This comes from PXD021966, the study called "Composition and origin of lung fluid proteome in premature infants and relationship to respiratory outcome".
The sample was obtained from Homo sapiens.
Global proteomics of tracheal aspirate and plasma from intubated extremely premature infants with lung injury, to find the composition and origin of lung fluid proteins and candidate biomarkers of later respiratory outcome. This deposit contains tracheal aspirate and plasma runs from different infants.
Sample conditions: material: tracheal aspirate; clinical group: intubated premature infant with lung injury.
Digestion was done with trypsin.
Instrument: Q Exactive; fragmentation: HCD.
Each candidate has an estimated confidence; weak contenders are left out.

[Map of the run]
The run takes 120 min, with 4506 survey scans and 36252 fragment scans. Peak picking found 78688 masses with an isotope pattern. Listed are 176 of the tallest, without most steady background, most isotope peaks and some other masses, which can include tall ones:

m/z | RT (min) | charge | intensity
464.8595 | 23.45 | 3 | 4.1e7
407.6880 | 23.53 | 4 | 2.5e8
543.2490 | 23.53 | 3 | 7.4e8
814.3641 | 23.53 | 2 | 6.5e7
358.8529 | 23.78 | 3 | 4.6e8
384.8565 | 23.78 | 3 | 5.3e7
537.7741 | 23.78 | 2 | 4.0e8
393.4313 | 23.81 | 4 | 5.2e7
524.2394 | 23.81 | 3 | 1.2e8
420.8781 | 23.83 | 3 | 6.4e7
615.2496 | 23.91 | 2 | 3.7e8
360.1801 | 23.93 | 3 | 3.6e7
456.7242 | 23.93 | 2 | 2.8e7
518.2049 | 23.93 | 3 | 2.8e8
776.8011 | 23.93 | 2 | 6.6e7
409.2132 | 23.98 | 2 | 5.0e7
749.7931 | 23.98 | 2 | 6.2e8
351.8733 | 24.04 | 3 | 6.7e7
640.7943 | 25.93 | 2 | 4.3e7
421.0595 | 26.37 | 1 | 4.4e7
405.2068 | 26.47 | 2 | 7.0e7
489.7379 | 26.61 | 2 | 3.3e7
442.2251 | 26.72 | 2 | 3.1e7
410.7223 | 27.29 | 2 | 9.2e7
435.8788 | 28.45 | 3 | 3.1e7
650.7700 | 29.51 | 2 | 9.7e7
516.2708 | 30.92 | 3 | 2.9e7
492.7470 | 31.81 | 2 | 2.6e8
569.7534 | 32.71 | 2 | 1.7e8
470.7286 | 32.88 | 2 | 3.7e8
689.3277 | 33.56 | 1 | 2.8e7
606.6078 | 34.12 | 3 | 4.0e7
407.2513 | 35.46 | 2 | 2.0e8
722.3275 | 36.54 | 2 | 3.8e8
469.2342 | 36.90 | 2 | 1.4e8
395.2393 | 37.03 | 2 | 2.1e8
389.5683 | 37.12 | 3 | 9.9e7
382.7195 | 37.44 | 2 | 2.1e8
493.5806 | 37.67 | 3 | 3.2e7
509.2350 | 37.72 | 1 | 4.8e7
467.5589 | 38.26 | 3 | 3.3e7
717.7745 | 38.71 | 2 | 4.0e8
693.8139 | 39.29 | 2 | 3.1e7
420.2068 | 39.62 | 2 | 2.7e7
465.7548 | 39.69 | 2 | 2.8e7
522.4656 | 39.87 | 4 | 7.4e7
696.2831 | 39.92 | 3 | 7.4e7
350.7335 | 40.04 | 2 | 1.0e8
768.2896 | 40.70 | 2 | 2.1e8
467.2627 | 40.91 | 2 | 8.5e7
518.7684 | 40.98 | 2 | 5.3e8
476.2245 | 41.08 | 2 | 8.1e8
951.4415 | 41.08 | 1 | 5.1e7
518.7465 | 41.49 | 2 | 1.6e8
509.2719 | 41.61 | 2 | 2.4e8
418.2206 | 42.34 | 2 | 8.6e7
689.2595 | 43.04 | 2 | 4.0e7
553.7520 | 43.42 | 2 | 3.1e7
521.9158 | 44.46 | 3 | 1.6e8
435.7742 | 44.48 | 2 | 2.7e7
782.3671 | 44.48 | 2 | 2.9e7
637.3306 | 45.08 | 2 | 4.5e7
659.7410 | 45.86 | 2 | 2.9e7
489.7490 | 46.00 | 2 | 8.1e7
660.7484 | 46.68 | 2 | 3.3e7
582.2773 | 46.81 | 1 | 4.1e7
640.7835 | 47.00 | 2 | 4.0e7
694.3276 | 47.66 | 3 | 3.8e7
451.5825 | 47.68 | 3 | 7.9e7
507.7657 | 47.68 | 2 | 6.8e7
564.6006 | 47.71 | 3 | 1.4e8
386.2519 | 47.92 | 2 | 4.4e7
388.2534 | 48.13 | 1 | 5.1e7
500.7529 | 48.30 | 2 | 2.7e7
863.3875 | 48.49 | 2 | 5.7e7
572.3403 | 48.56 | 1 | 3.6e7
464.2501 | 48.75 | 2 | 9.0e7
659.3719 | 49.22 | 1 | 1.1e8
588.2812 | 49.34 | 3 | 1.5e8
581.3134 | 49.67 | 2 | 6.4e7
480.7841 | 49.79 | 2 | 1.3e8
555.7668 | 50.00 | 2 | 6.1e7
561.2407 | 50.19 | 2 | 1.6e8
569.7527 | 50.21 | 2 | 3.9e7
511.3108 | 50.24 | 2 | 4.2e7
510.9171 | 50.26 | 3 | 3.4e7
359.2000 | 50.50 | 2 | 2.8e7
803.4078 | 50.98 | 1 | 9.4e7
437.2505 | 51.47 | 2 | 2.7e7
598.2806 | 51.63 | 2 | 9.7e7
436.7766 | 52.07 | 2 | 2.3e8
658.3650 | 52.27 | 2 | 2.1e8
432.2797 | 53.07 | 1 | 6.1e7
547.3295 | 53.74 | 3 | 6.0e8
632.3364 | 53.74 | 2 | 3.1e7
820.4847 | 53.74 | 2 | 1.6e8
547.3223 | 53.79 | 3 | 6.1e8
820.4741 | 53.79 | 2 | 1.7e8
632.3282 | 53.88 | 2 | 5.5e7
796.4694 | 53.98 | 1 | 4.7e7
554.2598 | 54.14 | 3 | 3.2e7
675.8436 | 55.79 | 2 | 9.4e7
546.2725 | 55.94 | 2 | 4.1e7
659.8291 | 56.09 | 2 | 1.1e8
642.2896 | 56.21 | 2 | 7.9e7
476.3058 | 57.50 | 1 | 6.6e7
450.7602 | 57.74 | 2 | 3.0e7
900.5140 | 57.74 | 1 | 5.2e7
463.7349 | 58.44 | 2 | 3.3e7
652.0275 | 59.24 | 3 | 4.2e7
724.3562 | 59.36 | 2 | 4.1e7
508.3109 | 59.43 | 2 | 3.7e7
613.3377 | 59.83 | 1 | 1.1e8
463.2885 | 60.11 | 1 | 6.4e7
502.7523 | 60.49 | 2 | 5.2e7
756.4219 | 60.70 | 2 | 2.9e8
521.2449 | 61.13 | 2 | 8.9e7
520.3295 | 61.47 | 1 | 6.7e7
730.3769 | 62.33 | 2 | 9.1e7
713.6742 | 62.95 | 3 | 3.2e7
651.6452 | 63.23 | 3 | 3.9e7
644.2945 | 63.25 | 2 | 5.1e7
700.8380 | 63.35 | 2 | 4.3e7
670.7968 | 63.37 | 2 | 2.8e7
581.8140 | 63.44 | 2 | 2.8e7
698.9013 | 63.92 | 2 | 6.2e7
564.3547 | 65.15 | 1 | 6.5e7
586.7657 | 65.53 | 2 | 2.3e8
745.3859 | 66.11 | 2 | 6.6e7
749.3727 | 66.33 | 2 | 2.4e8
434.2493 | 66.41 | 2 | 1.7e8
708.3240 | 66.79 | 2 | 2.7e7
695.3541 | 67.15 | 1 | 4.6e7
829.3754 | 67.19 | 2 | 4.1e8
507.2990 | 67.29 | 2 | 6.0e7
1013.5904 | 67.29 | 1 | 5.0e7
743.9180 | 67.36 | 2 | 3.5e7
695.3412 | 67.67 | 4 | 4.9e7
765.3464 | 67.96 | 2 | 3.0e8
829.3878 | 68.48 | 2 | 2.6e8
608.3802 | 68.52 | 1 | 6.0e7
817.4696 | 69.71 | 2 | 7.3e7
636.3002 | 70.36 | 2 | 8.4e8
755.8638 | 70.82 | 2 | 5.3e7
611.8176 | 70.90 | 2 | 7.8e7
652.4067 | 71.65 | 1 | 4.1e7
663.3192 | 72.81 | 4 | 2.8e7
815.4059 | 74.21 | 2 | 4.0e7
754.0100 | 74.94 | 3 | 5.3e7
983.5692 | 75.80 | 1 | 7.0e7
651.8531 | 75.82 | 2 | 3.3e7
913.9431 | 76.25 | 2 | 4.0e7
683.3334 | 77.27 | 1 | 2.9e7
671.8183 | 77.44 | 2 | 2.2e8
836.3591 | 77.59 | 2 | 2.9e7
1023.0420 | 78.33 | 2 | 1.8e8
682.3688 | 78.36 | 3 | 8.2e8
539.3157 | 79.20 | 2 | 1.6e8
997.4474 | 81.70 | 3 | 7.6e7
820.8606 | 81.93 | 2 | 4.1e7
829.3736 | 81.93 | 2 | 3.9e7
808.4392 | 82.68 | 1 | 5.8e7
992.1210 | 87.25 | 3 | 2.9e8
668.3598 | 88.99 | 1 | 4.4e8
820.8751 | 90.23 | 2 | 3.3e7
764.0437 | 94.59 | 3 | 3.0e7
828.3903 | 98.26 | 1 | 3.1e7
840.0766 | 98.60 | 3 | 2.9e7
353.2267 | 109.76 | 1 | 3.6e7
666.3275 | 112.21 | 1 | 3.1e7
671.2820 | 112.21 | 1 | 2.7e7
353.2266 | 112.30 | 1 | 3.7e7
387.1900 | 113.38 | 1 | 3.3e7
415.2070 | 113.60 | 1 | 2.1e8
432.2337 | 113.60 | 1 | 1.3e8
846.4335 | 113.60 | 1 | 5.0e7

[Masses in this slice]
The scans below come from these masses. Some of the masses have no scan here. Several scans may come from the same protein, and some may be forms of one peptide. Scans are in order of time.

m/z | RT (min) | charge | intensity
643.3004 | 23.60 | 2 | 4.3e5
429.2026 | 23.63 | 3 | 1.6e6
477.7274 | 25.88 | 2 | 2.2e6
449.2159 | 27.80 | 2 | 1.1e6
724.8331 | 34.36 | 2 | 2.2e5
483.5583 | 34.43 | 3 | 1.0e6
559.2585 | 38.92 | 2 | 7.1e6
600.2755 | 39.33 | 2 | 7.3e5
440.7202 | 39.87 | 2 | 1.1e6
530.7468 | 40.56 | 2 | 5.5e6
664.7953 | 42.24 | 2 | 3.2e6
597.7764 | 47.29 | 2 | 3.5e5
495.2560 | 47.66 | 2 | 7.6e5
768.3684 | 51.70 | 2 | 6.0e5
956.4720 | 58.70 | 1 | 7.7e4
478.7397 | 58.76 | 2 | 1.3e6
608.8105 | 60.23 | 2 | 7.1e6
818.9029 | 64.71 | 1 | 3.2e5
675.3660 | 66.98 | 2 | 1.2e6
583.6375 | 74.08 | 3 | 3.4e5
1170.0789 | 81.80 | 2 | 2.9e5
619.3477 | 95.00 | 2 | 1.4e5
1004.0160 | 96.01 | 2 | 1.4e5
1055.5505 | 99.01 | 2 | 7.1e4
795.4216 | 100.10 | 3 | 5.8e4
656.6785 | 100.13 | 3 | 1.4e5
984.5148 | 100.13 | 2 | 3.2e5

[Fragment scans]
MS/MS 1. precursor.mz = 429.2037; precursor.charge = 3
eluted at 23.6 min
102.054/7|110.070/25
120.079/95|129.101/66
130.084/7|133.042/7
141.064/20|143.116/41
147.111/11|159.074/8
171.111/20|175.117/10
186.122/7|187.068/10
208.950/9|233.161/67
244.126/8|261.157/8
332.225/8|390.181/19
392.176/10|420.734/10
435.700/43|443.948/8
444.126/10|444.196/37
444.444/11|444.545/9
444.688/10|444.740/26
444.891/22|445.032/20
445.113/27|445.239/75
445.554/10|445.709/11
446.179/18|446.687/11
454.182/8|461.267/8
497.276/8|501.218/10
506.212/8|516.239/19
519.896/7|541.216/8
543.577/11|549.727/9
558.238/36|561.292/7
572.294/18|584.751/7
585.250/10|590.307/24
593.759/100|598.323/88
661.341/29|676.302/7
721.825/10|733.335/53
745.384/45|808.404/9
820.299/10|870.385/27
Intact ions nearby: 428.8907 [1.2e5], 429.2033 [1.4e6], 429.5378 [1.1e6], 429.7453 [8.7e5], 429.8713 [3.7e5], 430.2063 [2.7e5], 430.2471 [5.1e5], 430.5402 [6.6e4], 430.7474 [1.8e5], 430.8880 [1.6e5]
Annotation:
* 593.759 = y11++
* 733.335 = y7
* 435.700 = y8++
* 143.116 = a2
* 558.238 = y10++
* 870.385 = y8
* 110.070 = imm(H)
* 171.111 = b2
* 175.117 = y1
* 585.250 = y11-NH3++
* 501.218 = y9++
* 549.727 = y10-NH3++
* 454.182 = int ANMH
* 584.751 = y11-H2O++
* 561.292 = y5
* 102.054 = imm(E)
Proposed peptides:
1. VANMHGDETVGR	secure
Source protein: Carboxypeptidase M (CPM, P14384)

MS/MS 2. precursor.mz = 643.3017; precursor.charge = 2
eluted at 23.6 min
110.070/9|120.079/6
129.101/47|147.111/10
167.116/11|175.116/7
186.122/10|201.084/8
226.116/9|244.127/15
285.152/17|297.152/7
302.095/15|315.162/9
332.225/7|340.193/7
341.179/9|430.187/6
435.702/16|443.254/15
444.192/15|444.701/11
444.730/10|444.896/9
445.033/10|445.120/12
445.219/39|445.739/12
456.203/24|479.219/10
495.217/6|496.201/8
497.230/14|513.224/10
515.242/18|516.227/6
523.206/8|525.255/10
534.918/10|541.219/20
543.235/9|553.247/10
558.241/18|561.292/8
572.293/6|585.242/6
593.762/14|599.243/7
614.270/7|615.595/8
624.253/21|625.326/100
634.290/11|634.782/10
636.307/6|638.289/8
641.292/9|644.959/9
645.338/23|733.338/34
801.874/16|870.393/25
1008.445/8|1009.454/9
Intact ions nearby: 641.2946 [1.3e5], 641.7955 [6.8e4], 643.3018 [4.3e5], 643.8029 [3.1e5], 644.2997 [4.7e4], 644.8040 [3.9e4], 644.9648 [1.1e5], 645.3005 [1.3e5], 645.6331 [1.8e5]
The same neutral mass as scan 1, in a different charge state and at about the same time. Recurring here: that scan's y1, y5, y7, y8, y8++, y10++ and y11++.
Annotation:
* 733.338 = y7
* 870.393 = y8
* 558.241 = y10++
* 285.152 = b3
* 435.702 = y8++
* 302.095 = int GDE
* 593.762 = y11++
* 634.290 = precursor-H2O++
* 525.255 = a5
* 553.247 = b5
* 634.782 = precursor-NH3++
* 110.070 = imm(H)
* 561.292 = y5
* 175.116 = y1
* 585.242 = y11-NH3++
Proposed peptides:
1. VANMHGDETVGR	secure
Source protein: Carboxypeptidase M (CPM, P14384)

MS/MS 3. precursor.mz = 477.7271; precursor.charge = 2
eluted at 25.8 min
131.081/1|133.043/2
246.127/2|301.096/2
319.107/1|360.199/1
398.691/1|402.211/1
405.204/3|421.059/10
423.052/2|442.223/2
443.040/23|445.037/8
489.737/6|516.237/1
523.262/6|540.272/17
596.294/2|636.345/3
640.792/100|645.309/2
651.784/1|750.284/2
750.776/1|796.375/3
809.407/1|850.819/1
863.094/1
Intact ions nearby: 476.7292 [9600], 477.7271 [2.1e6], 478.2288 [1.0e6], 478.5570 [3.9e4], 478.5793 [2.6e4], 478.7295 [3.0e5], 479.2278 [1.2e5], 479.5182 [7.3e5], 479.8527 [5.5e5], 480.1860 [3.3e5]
Annotation:
* 523.262 = y4
* 636.345 = y5
* 796.375 = y6
* 301.096 = b3-H2O
* 133.043 = imm(C(cam))
* 360.199 = y3
* 319.107 = b3
* 398.691 = y6++
* 131.081 = a2
Proposed peptides:
1. GTC[+57.0215]IYQGR	probable
Source protein: Neutrophil defensin 3 (DEFA3, P59666) (or a close relative)

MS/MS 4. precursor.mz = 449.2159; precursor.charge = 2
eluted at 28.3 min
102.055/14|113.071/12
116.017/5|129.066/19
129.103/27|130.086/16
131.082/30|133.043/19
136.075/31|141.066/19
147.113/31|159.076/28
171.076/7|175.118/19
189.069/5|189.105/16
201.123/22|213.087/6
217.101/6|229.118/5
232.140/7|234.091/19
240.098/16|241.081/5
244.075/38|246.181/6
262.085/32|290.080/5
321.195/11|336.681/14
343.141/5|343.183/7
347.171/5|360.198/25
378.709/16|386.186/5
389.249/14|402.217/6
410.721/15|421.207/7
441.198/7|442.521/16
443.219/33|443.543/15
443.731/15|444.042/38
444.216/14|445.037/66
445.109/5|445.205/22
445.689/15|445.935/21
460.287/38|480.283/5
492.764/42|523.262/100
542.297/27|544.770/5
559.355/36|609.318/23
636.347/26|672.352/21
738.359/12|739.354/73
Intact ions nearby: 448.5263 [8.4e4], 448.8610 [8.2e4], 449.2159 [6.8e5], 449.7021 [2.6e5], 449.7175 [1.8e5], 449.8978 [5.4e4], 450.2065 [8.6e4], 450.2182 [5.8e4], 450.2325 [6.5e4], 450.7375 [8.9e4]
Relative to scan 3, the neutral mass is about 57.02 Da lighter. Recurring here: that scan's y3, y4 and y5. Shifted by that mass: that scan's b3 to 262.085 (b2 here).
Annotation:
* 523.262 = y4
* 244.075 = b2-H2O
* 262.085 = b2
* 136.075 = imm(Y)
* 636.347 = y5
* 360.198 = y3
* 175.118 = y1
* 133.043 = imm(C(cam))
* 234.091 = a2
* 232.140 = y2
* 347.171 = a3
Proposed peptides:
1. TC[+57.0215]IYQGR	secure
Source protein: Neutrophil defensin 3 (DEFA3, P59666) (or a close relative)

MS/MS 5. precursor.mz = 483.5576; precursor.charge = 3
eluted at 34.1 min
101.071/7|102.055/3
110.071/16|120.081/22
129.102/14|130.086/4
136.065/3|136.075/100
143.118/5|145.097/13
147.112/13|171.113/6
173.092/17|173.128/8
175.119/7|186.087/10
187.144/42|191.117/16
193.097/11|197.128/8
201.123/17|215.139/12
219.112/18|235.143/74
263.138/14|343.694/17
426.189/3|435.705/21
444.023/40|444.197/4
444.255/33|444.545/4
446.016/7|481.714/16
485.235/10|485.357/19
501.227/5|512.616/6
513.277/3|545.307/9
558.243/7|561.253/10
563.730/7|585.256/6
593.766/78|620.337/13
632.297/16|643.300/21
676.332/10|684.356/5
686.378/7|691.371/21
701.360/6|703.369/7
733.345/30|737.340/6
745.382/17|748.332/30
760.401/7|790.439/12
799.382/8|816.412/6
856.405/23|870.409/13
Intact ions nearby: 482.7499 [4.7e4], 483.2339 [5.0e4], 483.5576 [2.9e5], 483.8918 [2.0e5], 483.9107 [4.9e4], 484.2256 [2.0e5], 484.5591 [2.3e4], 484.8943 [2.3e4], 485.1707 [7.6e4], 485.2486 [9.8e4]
Relative to scan 1, this peptide measures about 163.06 Da heavier. The peaks in common include that scan's y1, y7, y8++, y9++, y10++ and y11++.
Annotation:
* 136.075 = imm(Y)
* 593.766 = y11++
* 235.143 = a2
* 733.345 = y7
* 435.705 = y8++
* 643.300 = y12++
* 201.123 = int TV
* 110.071 = imm(H)
* 263.138 = b2
* 870.409 = y8
* 561.253 = b5-H2O
* 186.087 = int AN
* 676.332 = y6
* 173.128 = int TV-CO
* 175.119 = y1
* 558.243 = y10++
* 585.256 = y11-NH3++
* 171.113 = int VA
* 143.118 = int VA-CO
* 501.227 = y9++
* 102.055 = imm(E)
Proposed peptides:
1. YVANMHGDETVGR	secure
Source protein: Carboxypeptidase M (CPM, P14384)

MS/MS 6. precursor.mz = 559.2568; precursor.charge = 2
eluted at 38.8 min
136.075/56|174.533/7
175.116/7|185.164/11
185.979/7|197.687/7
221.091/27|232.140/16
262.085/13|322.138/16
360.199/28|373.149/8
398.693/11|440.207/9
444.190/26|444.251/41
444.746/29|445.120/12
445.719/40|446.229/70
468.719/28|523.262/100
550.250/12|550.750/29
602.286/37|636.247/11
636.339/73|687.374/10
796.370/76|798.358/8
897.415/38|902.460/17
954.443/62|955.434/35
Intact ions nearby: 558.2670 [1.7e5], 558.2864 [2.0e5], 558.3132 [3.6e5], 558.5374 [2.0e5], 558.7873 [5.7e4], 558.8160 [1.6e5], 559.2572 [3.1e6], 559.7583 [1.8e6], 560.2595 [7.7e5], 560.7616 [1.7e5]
Compared with scan 3, this peptide measures about 163.06 Da heavier. Shared peaks include scan 3's y3, y4, y5, y6 and y6++.
Annotation:
* 523.262 = y4
* 796.370 = y6
* 636.339 = y5
* 954.443 = y8
* 136.075 = imm(Y)
* 897.415 = y7
* 550.750 = precursor-NH3++
* 468.719 = y8-H2O++
* 360.199 = y3
* 221.091 = b2
* 322.138 = b3
* 232.140 = y2
* 262.085 = int TC[+57.0215]
* 550.250 = precursor-H2O++
* 398.693 = y6++
* 440.207 = y7-H2O++
* 175.116 = y1
Proposed peptides:
1. YGTC[+57.0215]IYQGR	secure
Source protein: Neutrophil defensin 3 (DEFA3, P59666) (or a close relative)

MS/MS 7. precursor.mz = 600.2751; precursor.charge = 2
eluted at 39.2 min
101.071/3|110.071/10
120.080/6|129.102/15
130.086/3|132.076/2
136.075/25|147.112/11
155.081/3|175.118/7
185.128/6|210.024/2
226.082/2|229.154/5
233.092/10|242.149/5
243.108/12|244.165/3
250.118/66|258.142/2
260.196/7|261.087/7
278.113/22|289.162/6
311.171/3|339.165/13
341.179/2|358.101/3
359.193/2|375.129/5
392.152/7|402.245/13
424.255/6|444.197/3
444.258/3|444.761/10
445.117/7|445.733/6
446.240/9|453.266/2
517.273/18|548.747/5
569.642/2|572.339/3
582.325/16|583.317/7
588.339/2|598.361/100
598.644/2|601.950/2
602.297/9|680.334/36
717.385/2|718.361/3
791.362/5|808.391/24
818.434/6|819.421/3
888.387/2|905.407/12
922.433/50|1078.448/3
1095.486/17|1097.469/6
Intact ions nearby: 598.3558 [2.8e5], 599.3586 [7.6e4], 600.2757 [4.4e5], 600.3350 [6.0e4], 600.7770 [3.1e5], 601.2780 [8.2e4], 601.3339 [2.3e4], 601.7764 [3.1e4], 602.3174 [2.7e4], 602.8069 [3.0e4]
Annotation:
* 250.118 = a2
* 922.433 = y7
* 680.334 = y5
* 136.075 = imm(Y)
* 808.391 = y6
* 278.113 = b2
* 517.273 = y4
* 402.245 = y3
* 905.407 = y7-NH3
* 243.108 = int NQ
* 261.087 = b2-NH3
* 392.152 = b3
* 175.118 = y1
* 289.162 = y2
* 375.129 = b3-NH3
* 791.362 = y6-NH3
* 101.071 = imm(Q)
Proposed peptides:
1. NYNQYDLNR	secure
Source protein: Carboxypeptidase M (CPM, P14384)

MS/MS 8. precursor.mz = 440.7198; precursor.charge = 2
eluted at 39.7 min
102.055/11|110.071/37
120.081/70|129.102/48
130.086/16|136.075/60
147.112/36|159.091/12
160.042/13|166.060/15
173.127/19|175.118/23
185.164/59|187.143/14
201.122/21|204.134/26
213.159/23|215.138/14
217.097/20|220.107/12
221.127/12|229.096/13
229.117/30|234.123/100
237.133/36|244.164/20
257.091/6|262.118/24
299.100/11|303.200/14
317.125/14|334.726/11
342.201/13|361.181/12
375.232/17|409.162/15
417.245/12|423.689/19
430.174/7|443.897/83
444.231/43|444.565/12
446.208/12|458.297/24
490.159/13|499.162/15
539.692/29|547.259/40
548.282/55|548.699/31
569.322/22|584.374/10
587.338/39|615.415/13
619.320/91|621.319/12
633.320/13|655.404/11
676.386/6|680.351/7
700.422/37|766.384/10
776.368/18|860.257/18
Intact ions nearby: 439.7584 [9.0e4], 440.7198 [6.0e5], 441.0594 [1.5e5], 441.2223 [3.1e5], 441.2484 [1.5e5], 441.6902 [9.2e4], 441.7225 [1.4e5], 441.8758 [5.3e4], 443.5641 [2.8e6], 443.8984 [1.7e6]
Annotation:
* 234.123 = a2
* 619.320 = y6
* 120.081 = imm(F)
* 548.282 = y5
* 129.102 = y1-H2O
* 147.112 = y1
* 204.134 = y2
* 262.118 = b2
* 130.086 = y1-NH3
* 317.125 = int AMN
* 303.200 = y3
* 417.245 = y4
* 766.384 = y7
Proposed peptides:
1. NFAMNVGK	secure
Source protein: Pyruvate kinase PKM (PKM, P14618)

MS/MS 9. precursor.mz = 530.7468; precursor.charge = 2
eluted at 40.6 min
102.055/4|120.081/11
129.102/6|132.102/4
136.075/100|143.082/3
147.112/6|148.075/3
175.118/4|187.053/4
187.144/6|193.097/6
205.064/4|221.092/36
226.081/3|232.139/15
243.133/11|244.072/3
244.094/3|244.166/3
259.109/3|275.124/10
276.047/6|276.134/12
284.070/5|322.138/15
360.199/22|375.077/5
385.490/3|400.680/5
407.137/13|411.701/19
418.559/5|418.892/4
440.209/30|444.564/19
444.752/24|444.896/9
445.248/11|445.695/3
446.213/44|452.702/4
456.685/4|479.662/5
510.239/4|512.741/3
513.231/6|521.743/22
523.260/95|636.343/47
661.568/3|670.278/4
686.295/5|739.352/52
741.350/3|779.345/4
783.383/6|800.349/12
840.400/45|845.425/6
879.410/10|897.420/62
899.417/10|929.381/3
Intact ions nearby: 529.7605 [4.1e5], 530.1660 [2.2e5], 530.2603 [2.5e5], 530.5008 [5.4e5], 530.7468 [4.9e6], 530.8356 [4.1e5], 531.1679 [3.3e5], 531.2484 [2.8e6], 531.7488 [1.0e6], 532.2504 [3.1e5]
Against scan 6, the neutral mass is about 57.02 Da lighter. Recurring here: scan 6's b2, b3, y1, y2, y3, y4 and y5. Moved by the same mass: scan 6's y6 to 739.352, y7 to 840.400, y8 to 897.420.
Annotation:
* 136.075 = imm(Y)
* 523.260 = y4
* 897.420 = y8
* 739.352 = y6
* 636.343 = y5
* 840.400 = y7
* 221.092 = b2
* 440.209 = y8-H2O++
* 360.199 = y3
* 521.743 = precursor-H2O++
* 411.701 = y7-H2O++
* 232.139 = y2
* 322.138 = b3
* 407.137 = b4-H2O
* 879.410 = y8-H2O
* 193.097 = a2
* 187.053 = int TC-H2O
* 205.064 = int TC
* 175.118 = y1
Proposed peptides:
1. YGTCIYQGR	secure
Source protein: Neutrophil defensin 3 (DEFA3, P59666) (or a close relative)

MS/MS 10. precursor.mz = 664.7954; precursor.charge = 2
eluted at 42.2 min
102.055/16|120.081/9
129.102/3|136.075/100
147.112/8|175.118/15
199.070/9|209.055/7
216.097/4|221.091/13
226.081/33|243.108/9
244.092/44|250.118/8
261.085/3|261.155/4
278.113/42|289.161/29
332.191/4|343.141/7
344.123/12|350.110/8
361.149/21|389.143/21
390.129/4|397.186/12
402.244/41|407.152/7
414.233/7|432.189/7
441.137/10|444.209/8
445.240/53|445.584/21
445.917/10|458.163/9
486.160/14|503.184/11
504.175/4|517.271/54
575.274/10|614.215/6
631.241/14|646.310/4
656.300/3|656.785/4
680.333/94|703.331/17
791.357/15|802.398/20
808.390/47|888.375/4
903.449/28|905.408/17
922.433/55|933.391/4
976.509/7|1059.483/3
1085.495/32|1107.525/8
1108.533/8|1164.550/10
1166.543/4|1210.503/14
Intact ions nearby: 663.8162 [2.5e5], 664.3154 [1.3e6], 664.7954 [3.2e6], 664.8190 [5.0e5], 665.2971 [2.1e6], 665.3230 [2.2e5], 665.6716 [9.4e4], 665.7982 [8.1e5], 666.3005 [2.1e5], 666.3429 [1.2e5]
Compared with scan 7, the neutral mass is about 129.04 Da heavier. The peaks in common include scan 7's y1, y2, y3, y4, y5, y6 and y7. Shifted by that mass: scan 7's b2 to 407.152 (b3 here).
Annotation:
* 136.075 = imm(Y)
* 680.333 = y5
* 922.433 = y7
* 517.271 = y4
* 808.390 = y6
* 244.092 = b2
* 278.113 = int NY
* 402.244 = y3
* 226.081 = b2-H2O
* 1085.495 = y8
* 289.161 = y2
* 389.143 = b3-H2O
* 905.408 = y7-NH3
* 102.055 = a1
* 175.118 = y1
* 791.357 = y6-NH3
* 631.241 = b5-H2O
* 503.184 = b4-H2O
* 243.108 = int NQ
* 250.118 = int NY-CO
* 407.152 = b3
* 216.097 = a2
* 504.175 = b4-NH3
* 390.129 = b3-NH3
Proposed peptides:
1. ENYNQYDLNR	secure
Source protein: Carboxypeptidase M (CPM, P14384)

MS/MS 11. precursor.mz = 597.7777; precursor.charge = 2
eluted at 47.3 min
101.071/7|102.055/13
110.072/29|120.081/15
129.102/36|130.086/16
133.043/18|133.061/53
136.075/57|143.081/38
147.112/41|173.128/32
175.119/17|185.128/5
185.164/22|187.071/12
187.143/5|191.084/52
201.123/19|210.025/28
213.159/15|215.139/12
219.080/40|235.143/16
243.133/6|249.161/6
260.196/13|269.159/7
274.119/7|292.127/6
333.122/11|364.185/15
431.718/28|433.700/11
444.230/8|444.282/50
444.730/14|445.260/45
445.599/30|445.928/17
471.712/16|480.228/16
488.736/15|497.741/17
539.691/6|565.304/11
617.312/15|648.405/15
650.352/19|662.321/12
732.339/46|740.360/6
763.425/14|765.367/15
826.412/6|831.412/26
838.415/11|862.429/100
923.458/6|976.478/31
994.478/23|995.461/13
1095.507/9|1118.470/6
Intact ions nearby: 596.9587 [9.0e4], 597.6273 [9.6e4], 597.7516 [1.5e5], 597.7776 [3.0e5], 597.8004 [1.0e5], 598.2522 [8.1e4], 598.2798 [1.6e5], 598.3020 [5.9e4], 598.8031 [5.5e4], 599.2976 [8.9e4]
Annotation:
* 862.429 = y8
* 191.084 = a2
* 147.112 = y1
* 219.080 = b2
* 129.102 = y1-H2O
* 976.478 = y9
* 431.718 = y8++
* 650.352 = y6
* 130.086 = y1-NH3
* 480.228 = y9-NH3++
* 120.081 = imm(F)
* 488.736 = y9++
* 765.367 = y7
* 102.055 = imm(E)
* 333.122 = b3
Proposed peptides:
1. SMNPDGFEAVK	secure
Source protein: Carboxypeptidase M (CPM, P14384)

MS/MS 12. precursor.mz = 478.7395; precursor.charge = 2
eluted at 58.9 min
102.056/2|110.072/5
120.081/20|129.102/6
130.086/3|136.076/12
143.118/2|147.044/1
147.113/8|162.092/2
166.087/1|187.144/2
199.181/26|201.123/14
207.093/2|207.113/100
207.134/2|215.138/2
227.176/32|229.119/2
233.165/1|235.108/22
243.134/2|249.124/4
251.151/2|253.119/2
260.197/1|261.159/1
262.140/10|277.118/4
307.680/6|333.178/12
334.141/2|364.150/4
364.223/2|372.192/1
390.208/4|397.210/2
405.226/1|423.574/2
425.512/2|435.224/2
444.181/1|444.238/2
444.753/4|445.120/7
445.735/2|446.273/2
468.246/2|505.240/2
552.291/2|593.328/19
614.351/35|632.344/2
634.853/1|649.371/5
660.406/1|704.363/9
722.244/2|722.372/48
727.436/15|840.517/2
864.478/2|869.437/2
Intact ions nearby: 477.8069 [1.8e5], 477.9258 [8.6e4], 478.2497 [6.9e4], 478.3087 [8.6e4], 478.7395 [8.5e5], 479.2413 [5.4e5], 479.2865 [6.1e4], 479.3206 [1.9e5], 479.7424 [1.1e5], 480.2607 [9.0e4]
Annotation:
* 207.113 = a2
* 722.372 = y6
* 235.108 = b2
* 120.081 = imm(F)
* 593.328 = y5
* 333.178 = y3
* 262.140 = y2
* 704.363 = y6-H2O
* 147.113 = y1
* 129.102 = y1-H2O
* 249.124 = int FE-CO
* 277.118 = int FE
* 364.150 = b3
* 130.086 = y1-NH3
* 243.134 = int EL
* 102.056 = imm(E)
* 869.437 = y7
* 334.141 = int FAD
* 215.138 = int EL-CO
* 435.224 = y7++
* 233.165 = int LF-CO
* 261.159 = int LF
Proposed peptides:
1. SFELFADK	secure
Source protein: Peptidyl-prolyl cis-trans isomerase A (PPIA, P62937)

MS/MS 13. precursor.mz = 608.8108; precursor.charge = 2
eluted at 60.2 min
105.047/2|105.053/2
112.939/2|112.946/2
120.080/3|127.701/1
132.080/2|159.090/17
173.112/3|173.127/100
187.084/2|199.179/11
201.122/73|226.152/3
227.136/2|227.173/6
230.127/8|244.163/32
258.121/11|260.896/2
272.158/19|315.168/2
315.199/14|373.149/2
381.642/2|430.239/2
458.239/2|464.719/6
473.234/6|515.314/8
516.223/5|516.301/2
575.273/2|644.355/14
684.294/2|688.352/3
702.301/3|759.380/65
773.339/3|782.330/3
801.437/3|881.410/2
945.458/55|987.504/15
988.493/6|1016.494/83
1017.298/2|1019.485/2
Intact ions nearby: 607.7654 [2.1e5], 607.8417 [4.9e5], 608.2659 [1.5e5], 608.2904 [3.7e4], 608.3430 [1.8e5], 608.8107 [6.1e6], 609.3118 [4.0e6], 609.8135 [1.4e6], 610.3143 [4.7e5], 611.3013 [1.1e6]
Annotation:
* 173.127 = a2
* 1016.494 = y9
* 201.122 = b2
* 759.380 = y7
* 945.458 = y8
* 244.163 = y2
* 272.158 = b3
* 159.090 = imm(W)
* 644.355 = y6
* 315.199 = y3
* 258.121 = int AW
* 230.127 = int AW-CO
* 515.314 = y5
* 473.234 = y8++
* 464.719 = y8-NH3++
* 702.301 = b6
* 226.152 = y2-H2O
* 430.239 = a4
* 373.149 = int AWD
* 684.294 = b6-H2O
* 227.136 = y2-NH3
* 458.239 = b4
Proposed peptides:
1. SLAWDESLAPK	secure
Source protein: Neutrophil defensin 3 (DEFA3, P59666) (or a close relative)

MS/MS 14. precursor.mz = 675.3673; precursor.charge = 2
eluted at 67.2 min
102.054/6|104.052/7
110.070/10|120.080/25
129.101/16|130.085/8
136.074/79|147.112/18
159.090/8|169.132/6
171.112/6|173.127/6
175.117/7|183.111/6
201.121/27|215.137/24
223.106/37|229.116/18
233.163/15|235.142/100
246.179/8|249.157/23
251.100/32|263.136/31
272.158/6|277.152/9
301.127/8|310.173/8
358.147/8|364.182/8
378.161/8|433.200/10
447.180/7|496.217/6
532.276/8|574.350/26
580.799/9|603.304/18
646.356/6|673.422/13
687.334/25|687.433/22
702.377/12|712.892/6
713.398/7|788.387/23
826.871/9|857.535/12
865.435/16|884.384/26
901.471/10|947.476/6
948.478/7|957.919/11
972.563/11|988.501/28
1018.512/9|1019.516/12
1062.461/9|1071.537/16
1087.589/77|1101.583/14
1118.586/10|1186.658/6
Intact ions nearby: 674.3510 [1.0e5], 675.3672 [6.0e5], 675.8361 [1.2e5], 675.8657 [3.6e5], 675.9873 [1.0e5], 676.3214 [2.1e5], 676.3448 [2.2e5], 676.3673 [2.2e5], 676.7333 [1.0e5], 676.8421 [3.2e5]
Annotation:
* 235.142 = a2
* 136.074 = imm(Y)
* 1087.589 = y10
* 263.136 = b2
* 574.350 = y5
* 687.433 = y6
* 147.112 = y1
* 129.101 = y1-H2O
* 857.535 = y8
* 972.563 = y9
* 378.161 = b3
* 246.179 = y2
* 130.085 = y1-NH3
* 1186.658 = y11
Proposed peptides:
1. YVDDGLISLQVK	secure
Source protein: Pyruvate kinase PKM (PKM, P14618)

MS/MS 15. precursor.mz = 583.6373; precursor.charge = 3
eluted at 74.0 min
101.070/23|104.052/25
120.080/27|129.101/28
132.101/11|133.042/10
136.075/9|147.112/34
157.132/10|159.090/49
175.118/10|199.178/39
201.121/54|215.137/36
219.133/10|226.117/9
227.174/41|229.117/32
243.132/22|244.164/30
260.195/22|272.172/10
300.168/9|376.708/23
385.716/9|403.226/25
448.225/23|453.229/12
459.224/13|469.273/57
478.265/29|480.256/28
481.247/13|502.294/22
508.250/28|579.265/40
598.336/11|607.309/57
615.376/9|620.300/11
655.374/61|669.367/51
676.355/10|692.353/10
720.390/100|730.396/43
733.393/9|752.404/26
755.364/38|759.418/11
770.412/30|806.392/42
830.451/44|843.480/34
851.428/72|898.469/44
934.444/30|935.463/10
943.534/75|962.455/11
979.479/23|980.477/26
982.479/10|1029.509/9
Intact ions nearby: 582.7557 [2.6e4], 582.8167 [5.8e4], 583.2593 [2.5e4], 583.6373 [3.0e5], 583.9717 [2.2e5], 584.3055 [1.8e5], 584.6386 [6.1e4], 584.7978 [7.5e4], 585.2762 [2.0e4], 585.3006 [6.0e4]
Annotation:
* 720.390 = y6
* 851.428 = y7
* 607.309 = y5
* 669.367 = b6
* 898.469 = b8
* 147.112 = y1
* 770.412 = b7
* 478.265 = y4
* 129.101 = y1-H2O
* 752.404 = b7-H2O
* 980.477 = y8 iso1
* 104.052 = imm(M)
* 979.479 = y8
* 376.708 = b7-H2O++
* 101.070 = imm(Q)
* 260.195 = y2
* 481.247 = y8-H2O++
* 598.336 = b5
* 962.455 = y8-NH3
* 133.042 = imm(C(cam))
* 385.716 = b7++
* 1029.509 = b9
Proposed peptides:
1. KPVIC[+57.0215]ATQMLESMIK	secure
Source protein: Pyruvate kinase PKM (PKM, P14618)

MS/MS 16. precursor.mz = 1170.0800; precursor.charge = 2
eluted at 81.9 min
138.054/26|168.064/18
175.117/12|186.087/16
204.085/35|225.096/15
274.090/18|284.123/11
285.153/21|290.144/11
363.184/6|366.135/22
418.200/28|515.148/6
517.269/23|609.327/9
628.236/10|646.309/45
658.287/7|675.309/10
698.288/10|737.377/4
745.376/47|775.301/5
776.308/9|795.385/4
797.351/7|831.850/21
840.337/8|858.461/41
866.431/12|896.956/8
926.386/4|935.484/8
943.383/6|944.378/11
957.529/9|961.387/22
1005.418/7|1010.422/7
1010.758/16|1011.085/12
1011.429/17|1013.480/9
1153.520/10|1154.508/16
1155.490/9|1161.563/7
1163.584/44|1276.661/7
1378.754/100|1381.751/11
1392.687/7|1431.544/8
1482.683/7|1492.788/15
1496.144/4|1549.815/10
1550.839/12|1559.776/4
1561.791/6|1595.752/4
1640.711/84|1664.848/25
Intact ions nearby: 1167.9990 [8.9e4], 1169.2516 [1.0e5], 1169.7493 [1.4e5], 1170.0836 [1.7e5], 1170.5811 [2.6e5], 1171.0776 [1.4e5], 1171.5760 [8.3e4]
Annotation:
* 1378.754 = y12
* 745.376 = y6
* 646.309 = y5
* 858.461 = y7
* 418.200 = y3
* 1664.848 = y15
* 517.269 = y4
* 961.387 = b9
* 285.153 = b3
* 1154.508 = b11-NH3
* 186.087 = b2
* 1492.788 = y13
* 175.117 = y1
* 290.144 = y2
* 1549.815 = y14
* 675.309 = b6
* 1153.520 = b11-H2O
* 957.529 = y8
* 896.956 = y16++
* 1161.563 = precursor-NH3++
* 943.383 = b9-H2O
Proposed peptides:
1. GQVFDQN[+0.9840]GNPLPNVIVEVQDR	secure
Source protein: Carboxypeptidase M (CPM, P14384)

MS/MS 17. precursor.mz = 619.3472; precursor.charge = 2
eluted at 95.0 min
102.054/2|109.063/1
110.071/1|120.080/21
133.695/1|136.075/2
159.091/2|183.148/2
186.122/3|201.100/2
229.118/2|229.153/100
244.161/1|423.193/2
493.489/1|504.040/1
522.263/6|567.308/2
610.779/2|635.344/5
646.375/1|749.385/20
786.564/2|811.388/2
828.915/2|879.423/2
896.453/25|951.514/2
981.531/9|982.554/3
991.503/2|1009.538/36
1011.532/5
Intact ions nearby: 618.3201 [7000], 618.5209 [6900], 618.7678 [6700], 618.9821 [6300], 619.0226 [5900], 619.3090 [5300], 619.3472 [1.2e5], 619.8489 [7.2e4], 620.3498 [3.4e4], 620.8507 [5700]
Annotation:
* 229.153 = y2
* 1009.538 = b9
* 896.453 = b8
* 120.080 = imm(F)
* 749.385 = b7
* 522.263 = b5
* 635.344 = b6
* 879.423 = b8-NH3
* 423.193 = b4
* 110.071 = imm(H)
Proposed peptides:
1. HLGDVLNFLPL	secure
Source protein: Complement C2 (C2, P06681)

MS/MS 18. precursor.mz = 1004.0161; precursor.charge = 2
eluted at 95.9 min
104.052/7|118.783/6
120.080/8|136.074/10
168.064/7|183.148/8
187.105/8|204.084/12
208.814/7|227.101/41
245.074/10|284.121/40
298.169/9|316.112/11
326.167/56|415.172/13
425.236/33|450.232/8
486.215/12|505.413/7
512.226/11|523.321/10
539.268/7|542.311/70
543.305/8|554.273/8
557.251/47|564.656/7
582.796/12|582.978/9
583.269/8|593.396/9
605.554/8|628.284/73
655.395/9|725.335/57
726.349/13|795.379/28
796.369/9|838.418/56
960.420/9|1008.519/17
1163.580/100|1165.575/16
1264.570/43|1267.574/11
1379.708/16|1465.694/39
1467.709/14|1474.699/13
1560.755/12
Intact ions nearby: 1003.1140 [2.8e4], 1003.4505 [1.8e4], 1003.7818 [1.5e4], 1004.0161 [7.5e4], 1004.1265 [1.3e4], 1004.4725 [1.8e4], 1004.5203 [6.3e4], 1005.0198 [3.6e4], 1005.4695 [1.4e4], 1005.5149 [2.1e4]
Annotation:
* 628.284 = b7
* 542.311 = y5
* 725.335 = b8
* 326.167 = int DIP
* 557.251 = b6
* 1465.694 = b15
* 425.236 = int PEVV
* 1379.708 = y13
* 415.172 = b4
* 486.215 = b5
* 316.112 = b3
* 655.395 = y6
Proposed peptides:
1. ADEVAAAPEQIAADIPEVVV	probable
Source protein: Neutrophil defensin 3 (DEFA3, P59666) (or a close relative)

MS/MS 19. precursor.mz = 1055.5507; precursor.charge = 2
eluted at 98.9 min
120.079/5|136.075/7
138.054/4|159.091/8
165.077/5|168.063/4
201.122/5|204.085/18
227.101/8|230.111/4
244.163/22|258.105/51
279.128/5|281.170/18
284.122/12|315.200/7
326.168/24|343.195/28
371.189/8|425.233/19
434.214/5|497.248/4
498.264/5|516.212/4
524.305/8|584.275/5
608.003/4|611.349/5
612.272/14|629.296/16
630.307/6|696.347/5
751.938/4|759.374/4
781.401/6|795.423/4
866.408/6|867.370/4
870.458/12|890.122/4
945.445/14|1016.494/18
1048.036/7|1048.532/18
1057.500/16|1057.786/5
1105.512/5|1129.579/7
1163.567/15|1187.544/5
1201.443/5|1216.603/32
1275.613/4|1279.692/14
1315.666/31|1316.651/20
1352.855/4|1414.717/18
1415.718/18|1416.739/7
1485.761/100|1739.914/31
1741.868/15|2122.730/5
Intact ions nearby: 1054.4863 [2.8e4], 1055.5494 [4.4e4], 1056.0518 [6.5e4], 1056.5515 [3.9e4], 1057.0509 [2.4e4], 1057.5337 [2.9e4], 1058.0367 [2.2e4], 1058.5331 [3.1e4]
Compared with scan 13, the neutral mass is about 893.48 Da heavier. The peaks in common include that scan's y2, y3, y7, y8 and y9.
Annotation:
* 258.105 = b3
* 1216.603 = y11
* 1315.666 = y12
* 1739.914 = y16
* 343.195 = a4
* 326.168 = int DIP
* 244.163 = y2
* 425.233 = int PEVV
* 1016.494 = y9
* 945.445 = y8
* 870.458 = y16++
* 524.305 = int PEVVV
* 371.189 = b4
* 159.091 = imm(W)
* 315.200 = y3
* 1129.579 = y10
* 696.347 = b7
* 759.374 = y7
* 230.111 = a3
* 795.423 = b8
Proposed peptides:
1. AADIPEVVVSLAWDESLAPK	secure
Source protein: Neutrophil defensin 3 (DEFA3, P59666) (or a close relative)

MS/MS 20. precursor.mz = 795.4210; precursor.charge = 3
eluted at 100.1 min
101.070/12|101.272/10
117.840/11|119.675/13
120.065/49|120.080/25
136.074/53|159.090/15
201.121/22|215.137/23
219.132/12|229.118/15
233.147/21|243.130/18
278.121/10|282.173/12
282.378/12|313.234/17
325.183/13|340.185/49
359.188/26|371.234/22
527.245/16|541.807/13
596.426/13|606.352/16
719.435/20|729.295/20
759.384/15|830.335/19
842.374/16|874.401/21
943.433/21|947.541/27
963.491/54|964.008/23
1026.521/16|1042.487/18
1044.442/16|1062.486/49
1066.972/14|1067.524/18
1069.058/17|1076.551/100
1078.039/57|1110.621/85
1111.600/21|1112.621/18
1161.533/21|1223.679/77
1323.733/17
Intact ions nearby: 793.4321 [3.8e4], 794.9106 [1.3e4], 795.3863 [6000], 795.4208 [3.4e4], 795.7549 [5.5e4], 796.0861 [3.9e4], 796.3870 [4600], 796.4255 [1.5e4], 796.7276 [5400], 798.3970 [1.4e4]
Annotation:
* 1076.551 = b19++
* 1110.621 = b9
* 1223.679 = b10
* 963.491 = b17++
* 136.074 = imm(Y)
* 1062.486 = y10
* 120.065 = y1
* 340.185 = int PEI
* 947.541 = b8
* 215.137 = a2
* 201.121 = int VT
* 1161.533 = y11
* 874.401 = y8
* 233.147 = y2
* 943.433 = y9-H2O
* 719.435 = b6
* 243.130 = b2
* 1067.524 = b19-H2O++
* 606.352 = b5
* 229.118 = int ID
* 759.384 = y7
Proposed peptides:
1. ELLLHLIDYLVTSDGKDPEIT	secure
Source protein: Carboxypeptidase M (CPM, P14384)

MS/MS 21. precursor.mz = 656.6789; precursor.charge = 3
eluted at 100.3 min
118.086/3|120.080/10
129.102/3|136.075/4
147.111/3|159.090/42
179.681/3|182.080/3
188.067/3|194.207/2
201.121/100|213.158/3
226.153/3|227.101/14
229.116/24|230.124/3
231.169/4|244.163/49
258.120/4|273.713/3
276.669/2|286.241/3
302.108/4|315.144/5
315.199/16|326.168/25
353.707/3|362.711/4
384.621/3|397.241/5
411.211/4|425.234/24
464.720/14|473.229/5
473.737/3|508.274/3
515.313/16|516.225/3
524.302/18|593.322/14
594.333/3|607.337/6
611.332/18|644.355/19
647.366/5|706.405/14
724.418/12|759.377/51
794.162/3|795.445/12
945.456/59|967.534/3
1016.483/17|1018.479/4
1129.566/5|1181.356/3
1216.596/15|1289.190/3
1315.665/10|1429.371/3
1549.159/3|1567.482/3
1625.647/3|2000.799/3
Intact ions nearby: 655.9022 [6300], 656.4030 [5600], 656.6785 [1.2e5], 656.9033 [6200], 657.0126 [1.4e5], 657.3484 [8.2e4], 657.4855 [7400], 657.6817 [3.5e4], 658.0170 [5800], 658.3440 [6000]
Against scan 19, the neutral mass is about 142.07 Da lighter. The peaks in common include that scan's y2, y3, y7, y8, y10 and y12. Shifted by that mass: scan 19's b4 to 229.116 (b2 here).
Annotation:
* 201.121 = a2
* 945.456 = y8
* 759.377 = y7
* 244.163 = y2
* 159.090 = imm(W)
* 326.168 = b3
* 425.234 = int PEVV
* 229.116 = b2
* 644.355 = y6
* 524.302 = int PEVVV
* 611.332 = int PEVVVS
* 515.313 = y5
* 315.199 = y3
* 464.720 = y8-NH3++
* 227.101 = int PE
* 1315.665 = y12
* 473.229 = y8++
* 1129.566 = y10
* 258.120 = int AW
* 302.108 = int WD
* 147.111 = y1
* 226.153 = y2-H2O
* 129.102 = y1-H2O
Proposed peptides:
1. DIPEVVVSLAWDESLAPK	probable
Source protein: Neutrophil defensin 3 (DEFA3, P59666) (or a close relative)

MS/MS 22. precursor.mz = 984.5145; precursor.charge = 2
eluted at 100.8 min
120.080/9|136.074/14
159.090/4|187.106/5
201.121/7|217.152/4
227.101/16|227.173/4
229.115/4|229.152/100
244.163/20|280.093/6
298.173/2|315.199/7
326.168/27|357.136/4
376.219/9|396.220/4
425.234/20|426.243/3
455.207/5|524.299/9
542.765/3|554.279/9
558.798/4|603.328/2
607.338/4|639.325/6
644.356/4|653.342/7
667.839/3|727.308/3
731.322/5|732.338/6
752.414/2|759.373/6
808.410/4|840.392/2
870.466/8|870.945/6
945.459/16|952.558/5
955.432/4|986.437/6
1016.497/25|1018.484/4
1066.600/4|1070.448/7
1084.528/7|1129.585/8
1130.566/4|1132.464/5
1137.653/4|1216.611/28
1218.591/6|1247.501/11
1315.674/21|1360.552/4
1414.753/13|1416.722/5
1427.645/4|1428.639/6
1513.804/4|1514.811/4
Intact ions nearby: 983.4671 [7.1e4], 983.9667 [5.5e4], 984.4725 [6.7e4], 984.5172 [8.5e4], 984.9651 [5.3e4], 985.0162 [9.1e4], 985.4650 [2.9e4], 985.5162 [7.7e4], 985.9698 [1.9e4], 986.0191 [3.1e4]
The same neutral mass as scan 21, in a different charge state and at about the same time. The peaks in common include that scan's b3, y2, y3, y6, y7, y8, y10 and y12.
Annotation:
* 1216.611 = y11
* 326.168 = b3
* 1016.497 = y9
* 1315.674 = y12
* 425.234 = int PEVV
* 244.163 = y2
* 945.459 = y8
* 1414.753 = y13
* 554.279 = b5
* 1129.585 = y10
* 870.466 = y16++
* 201.121 = a2
* 653.342 = b6
* 315.199 = y3
* 759.373 = y7
* 455.207 = b4
* 229.115 = b2
* 1514.811 = y14 iso1
* 159.090 = imm(W)
* 644.356 = y6
* 1513.804 = y14
* 752.414 = b7
* 298.173 = a3
Proposed peptides:
1. DIPEVVVSLAWDESLAPK	secure
Source protein: Neutrophil defensin 3 (DEFA3, P59666) (or a close relative)

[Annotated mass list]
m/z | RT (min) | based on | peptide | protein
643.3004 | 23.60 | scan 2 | VANMHGDETVGR | CPM
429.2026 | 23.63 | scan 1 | VANMHGDETVGR | CPM
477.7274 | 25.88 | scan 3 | GTC[+57.0215]IYQGR | DEFA3 (or a close relative)
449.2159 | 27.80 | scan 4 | TC[+57.0215]IYQGR | DEFA3 (or a close relative)
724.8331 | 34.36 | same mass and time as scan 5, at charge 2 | YVANMHGDETVGR | CPM
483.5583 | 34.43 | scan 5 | YVANMHGDETVGR | CPM
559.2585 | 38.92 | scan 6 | YGTC[+57.0215]IYQGR | DEFA3 (or a close relative)
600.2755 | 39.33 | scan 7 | NYNQYDLNR | CPM
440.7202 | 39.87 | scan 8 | NFAMNVGK | PKM
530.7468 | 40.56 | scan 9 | YGTCIYQGR | DEFA3 (or a close relative)
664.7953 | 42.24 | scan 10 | ENYNQYDLNR | CPM
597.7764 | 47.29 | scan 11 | SMNPDGFEAVK | CPM
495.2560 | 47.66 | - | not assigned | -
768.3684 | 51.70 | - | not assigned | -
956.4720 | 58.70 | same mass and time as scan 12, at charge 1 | SFELFADK | PPIA
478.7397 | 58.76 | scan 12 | SFELFADK | PPIA
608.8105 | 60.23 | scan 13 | SLAWDESLAPK | DEFA3 (or a close relative)
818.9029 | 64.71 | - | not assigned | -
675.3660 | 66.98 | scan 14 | YVDDGLISLQVK | PKM
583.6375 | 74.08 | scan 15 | KPVIC[+57.0215]ATQMLESMIK | PKM
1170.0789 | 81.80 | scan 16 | GQVFDQN[+0.9840]GNPLPNVIVEVQDR | CPM
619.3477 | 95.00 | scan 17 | HLGDVLNFLPL | C2
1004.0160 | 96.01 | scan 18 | ADEVAAAPEQIAADIPEVVV | DEFA3 (or a close relative)
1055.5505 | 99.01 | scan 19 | AADIPEVVVSLAWDESLAPK | DEFA3 (or a close relative)
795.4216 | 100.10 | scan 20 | ELLLHLIDYLVTSDGKDPEIT | CPM
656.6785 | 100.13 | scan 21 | DIPEVVVSLAWDESLAPK | DEFA3 (or a close relative)
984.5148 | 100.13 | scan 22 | DIPEVVVSLAWDESLAPK | DEFA3 (or a close relative)

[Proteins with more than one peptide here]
- Scans 1, 2, 5, 7, 10, 11, 16 and 20: 7 peptides of Carboxypeptidase M (CPM, P14384). These scans cover residues 78-111, 124-134, 145-154 and 317-337 of its 443 residues.
- Scans 3, 4, 6, 9, 13, 18, 19, 21 and 22: 7 peptides of Neutrophil defensin 3 (DEFA3, P59666). These scans cover residues 26-56 and 80-88 of its 94 residues. Each could also come from a close relative.
- Scans 8, 14 and 15: 3 peptides of Pyruvate kinase PKM (PKM, P14618). These scans cover residues 175-186, 322-336 and 491-498 of its 531 residues.